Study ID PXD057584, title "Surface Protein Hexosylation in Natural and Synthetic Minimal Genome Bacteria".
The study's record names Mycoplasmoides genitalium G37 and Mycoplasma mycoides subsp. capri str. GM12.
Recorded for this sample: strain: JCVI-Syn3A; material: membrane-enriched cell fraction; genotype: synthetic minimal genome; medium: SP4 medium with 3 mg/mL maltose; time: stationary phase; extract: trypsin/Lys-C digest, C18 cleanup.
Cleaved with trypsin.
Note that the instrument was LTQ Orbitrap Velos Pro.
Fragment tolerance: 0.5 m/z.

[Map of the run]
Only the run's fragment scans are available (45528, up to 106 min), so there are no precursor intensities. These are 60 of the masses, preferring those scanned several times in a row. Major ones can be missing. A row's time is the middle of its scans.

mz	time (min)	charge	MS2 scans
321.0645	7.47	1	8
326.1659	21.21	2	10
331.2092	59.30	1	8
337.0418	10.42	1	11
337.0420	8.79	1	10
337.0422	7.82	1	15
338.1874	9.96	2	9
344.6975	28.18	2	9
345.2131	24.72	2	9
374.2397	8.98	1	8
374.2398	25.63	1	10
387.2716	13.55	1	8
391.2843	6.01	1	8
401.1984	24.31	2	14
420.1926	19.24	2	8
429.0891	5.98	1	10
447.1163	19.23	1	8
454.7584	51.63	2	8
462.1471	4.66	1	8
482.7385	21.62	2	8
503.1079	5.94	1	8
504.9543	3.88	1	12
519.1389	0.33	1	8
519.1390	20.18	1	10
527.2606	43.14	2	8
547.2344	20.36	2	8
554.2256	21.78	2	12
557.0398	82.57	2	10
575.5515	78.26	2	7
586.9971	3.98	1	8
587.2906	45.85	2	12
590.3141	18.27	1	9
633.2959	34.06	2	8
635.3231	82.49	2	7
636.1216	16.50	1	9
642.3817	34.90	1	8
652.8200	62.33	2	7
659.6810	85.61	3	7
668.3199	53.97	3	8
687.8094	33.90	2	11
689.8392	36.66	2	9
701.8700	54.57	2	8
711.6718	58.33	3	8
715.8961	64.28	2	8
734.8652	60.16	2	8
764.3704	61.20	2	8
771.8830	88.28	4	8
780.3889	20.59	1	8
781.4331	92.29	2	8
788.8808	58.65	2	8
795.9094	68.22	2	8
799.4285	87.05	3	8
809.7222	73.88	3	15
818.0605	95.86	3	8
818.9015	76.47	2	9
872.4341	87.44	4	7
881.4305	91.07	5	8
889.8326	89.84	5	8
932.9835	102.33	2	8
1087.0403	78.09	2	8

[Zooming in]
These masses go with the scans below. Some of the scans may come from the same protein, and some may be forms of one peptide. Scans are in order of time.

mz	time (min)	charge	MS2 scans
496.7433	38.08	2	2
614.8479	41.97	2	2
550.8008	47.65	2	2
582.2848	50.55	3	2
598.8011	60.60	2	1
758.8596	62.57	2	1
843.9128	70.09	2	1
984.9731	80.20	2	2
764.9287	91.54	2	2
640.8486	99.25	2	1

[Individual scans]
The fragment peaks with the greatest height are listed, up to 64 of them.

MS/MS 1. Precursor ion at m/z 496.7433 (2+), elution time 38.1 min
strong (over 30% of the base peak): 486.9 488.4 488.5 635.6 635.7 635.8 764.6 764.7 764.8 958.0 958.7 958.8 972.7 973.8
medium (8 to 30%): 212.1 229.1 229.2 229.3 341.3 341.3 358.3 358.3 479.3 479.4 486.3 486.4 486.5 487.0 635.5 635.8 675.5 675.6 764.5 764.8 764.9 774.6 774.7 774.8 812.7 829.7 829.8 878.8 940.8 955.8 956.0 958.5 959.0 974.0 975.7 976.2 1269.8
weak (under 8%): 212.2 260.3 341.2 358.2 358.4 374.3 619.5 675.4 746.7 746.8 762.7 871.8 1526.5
Peak assignments:
ion	m/z
b2-NH3	212.2
b2	229.2
y2	260.3
b3-NH3	341.3
b3	358.3
y3	374.3
y4	488.5
b5	619.5
y5	635.7
y6-H2O	746.8
y6	764.7
b7-NH3	829.7
y7	878.8
Best candidate: NNEFNNLK - high, 90%

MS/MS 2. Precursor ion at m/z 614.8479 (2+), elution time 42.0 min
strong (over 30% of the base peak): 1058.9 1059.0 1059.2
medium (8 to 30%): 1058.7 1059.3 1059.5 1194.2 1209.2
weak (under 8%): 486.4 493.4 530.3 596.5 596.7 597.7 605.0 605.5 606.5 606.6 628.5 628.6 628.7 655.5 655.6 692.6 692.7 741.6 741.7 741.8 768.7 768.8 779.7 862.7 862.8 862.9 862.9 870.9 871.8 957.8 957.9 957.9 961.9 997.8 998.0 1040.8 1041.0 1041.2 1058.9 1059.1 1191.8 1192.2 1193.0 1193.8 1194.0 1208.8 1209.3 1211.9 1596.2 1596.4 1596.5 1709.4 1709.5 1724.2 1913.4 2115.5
Peak assignments:
ion	m/z
y6	692.6
y8	862.9
y10-H2O	1041.0
y10	1059.0
Best candidate: GIPVGINSDTKK - high, 90%

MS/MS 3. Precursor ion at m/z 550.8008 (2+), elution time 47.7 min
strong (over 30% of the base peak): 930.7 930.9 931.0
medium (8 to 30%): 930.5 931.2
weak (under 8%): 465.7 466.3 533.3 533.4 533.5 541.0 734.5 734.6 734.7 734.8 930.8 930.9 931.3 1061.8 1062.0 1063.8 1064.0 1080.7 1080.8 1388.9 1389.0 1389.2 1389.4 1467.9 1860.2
Peak assignments:
ion	m/z
y7	734.7
y9	930.9
Best candidate: GIPVGINSDTK - low, 60%

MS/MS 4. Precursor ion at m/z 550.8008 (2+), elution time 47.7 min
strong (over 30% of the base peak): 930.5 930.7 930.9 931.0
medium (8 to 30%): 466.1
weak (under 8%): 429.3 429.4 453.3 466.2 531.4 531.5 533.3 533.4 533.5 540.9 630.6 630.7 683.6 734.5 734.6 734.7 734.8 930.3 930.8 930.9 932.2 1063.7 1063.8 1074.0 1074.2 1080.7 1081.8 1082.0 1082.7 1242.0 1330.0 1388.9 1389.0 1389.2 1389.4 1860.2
Peak assignments:
ion	m/z
y9^2	466.1
y7	734.6
y9	930.9
Best candidate: GIPVGINSDTK - low, 60%

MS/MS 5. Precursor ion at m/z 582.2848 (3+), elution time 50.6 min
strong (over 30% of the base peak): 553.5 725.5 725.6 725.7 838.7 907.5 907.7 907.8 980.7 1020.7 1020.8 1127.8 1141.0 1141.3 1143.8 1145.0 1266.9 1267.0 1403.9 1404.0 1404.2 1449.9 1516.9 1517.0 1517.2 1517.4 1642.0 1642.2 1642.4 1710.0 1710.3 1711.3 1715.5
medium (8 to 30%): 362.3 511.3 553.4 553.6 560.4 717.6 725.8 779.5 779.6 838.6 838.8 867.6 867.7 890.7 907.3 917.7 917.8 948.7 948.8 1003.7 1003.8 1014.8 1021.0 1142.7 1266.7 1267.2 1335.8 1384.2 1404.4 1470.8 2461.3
Peak assignments:
ion	m/z
y4	362.3
y6-H2O	560.4
y7	725.6
b6	779.5
y8	838.7
b7-NH3	890.7
b7	907.7
y9-H2O	948.7
b8-NH3	1003.7
b8	1020.7
y11	1267.0
y12	1404.0
y13	1517.2
Best candidate: NNIHYHQLFSEGGTK - high, 90%

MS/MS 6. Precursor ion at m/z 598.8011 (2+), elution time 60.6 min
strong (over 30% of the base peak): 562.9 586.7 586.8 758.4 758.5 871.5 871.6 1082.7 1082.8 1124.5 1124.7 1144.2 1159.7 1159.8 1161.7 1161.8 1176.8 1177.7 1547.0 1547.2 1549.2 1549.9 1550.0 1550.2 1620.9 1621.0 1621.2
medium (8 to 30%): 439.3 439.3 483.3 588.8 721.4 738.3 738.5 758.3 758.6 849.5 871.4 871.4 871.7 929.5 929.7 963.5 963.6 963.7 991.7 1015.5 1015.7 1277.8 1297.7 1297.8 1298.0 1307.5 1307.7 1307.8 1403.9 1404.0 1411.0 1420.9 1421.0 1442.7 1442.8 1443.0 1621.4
Peak assignments:
ion	m/z
b4	439.3
y6	758.4
y7	871.5
b8	963.6
y9	1082.7
Best candidate: NPNIFYVDSK - low, 55%

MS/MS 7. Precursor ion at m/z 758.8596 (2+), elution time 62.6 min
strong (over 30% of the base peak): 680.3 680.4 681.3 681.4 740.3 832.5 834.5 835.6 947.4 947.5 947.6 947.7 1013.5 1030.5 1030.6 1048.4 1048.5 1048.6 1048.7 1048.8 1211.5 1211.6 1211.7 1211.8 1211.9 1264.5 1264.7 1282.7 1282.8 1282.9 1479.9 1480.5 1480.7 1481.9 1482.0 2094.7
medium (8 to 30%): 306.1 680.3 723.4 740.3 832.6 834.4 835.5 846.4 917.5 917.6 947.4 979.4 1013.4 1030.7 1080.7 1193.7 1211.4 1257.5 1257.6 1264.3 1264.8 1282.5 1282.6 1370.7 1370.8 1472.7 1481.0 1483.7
Peak assignments:
ion	m/z
b3	306.1
y12^2	723.4
y7	832.5
y8	947.5
b9	1013.5
y9-H2O	1030.7
y9	1048.6
y10-H2O	1193.7
y10	1211.7
b11	1257.5
y11	1282.7
b12	1370.7
Best candidate: AYAYTDSQLDELK - high, 90%

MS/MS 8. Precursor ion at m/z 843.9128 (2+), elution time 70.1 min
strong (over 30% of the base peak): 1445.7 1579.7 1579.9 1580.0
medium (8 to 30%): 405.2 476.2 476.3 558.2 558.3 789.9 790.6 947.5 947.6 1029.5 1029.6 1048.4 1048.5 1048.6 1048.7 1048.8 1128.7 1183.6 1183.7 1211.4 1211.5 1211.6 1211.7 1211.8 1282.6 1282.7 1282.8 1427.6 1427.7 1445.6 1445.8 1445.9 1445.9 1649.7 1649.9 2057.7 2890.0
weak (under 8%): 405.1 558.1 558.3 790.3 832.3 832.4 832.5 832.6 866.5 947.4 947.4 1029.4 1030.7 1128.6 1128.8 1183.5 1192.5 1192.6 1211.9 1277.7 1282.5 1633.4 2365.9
Peak assignments:
ion	m/z
b3	405.2
b4	476.2
y7	832.4
y8	947.6
y9	1048.6
b10	1183.6
y10	1211.7
y11	1282.7
b12	1427.7
y12	1445.7
Best candidate: [+57.0215]-IAYAYTDSQLDELK - very low, 35%

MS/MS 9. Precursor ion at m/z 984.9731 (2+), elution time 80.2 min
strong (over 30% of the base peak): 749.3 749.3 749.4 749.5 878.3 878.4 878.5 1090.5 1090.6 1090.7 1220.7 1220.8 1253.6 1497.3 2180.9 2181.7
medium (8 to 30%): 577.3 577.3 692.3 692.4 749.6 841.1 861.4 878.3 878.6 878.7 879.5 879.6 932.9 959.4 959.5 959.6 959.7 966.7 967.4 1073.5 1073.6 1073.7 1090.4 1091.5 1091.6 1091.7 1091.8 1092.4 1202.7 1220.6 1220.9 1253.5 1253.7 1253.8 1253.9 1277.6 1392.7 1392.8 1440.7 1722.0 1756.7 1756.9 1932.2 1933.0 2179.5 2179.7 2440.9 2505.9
Peak assignments:
ion	m/z
y7	577.3
y8	692.3
y9	749.4
b8-H2O or y10-NH3	861.4
y10	878.4
y11-H2O	959.6
b10-H2O or y12-NH3	1073.5
y12	1090.6
b11-H2O	1202.7
b11	1220.7
y13	1253.6
b12	1277.6
b13	1392.7
Best candidate: DSSIAELYLVEGDSAGGSAK - high, 90%

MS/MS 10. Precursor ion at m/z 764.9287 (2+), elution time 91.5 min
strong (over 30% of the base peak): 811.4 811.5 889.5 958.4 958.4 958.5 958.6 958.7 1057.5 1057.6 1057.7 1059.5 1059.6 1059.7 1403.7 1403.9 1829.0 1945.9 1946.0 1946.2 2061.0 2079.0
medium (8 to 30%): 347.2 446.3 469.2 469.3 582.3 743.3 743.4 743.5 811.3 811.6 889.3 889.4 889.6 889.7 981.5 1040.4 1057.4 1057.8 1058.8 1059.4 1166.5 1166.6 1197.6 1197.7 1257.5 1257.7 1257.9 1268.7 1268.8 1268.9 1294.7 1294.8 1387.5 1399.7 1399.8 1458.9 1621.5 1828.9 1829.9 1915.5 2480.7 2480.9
Peak assignments:
ion	m/z
y5	469.3
y6	582.3
y8	811.4
y9	958.5
y10-NH3	1040.4
y10	1057.6
b11	1197.6
y12	1257.9
b12	1268.7
Best candidate: SALSLVFTQLHAGGK - high, 90%

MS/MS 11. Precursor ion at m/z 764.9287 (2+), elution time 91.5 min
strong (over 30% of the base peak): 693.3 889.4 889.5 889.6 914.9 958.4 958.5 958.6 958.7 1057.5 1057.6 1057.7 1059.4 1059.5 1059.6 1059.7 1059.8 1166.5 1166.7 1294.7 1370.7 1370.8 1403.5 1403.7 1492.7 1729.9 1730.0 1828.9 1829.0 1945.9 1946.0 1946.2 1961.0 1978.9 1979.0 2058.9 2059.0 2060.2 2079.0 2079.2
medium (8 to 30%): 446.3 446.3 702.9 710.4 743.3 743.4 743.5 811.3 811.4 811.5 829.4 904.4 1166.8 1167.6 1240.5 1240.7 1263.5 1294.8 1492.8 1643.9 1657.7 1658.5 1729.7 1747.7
Same precursor as scan 10 and at about the same time. Shared peaks include that scan's y8, y9 and y10.
Peak assignments:
ion	m/z
y7	710.4
y8	811.5
y9	958.5
y10	1057.6
y12-NH3 or a12	1240.7
y13	1370.8
Best candidate: SALSLVFTQLHAGGK - high, 90%

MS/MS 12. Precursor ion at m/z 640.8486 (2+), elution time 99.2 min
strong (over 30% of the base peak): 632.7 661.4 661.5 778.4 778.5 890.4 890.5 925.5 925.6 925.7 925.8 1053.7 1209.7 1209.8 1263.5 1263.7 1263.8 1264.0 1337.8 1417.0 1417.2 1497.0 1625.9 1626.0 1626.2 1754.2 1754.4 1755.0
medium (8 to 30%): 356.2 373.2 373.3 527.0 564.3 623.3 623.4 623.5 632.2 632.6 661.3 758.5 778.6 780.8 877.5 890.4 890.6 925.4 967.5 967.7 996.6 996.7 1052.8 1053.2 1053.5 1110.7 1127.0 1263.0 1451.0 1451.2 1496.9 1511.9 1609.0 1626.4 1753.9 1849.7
Peak assignments:
ion	m/z
b4	356.2
y3	373.2
parent-H2O^2	632.2
y6	778.5
b8-H2O	890.5
y7	925.6
y8	996.6
y9	1110.7
Best candidate: IGNAFEEFLLK - high, 85%

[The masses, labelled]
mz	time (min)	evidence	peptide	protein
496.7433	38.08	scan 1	NNEFNNLK	gyrB
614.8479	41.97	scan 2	GIPVGINSDTKK	gyrB
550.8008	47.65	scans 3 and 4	GIPVGINSDTK (uncertain)	gyrB, if the peptide is right
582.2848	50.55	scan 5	NNIHYHQLFSEGGTK	gyrB
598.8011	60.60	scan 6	NPNIFYVDSK (uncertain)	gyrB, if the peptide is right
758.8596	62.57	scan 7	AYAYTDSQLDELK	gyrB
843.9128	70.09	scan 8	[+57.0215]-IAYAYTDSQLDELK (only a guess)	gyrB, if the peptide is right
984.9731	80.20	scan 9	DSSIAELYLVEGDSAGGSAK	gyrB
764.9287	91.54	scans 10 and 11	SALSLVFTQLHAGGK	gyrB
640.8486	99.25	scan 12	IGNAFEEFLLK	gyrB

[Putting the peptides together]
- Scans 1, 2, 5, 7, 9, 10, 11 and 12: 7 peptides of DNA gyrase subunit B (gyrB, A0AAE2EI89, Mycoplasma mycoides). These scans cover residues 76-102, 136-150, 353-363, 414-433 and 543-563 of its 634 residues. Scans 3, 4, 6 and 8 may belong here too.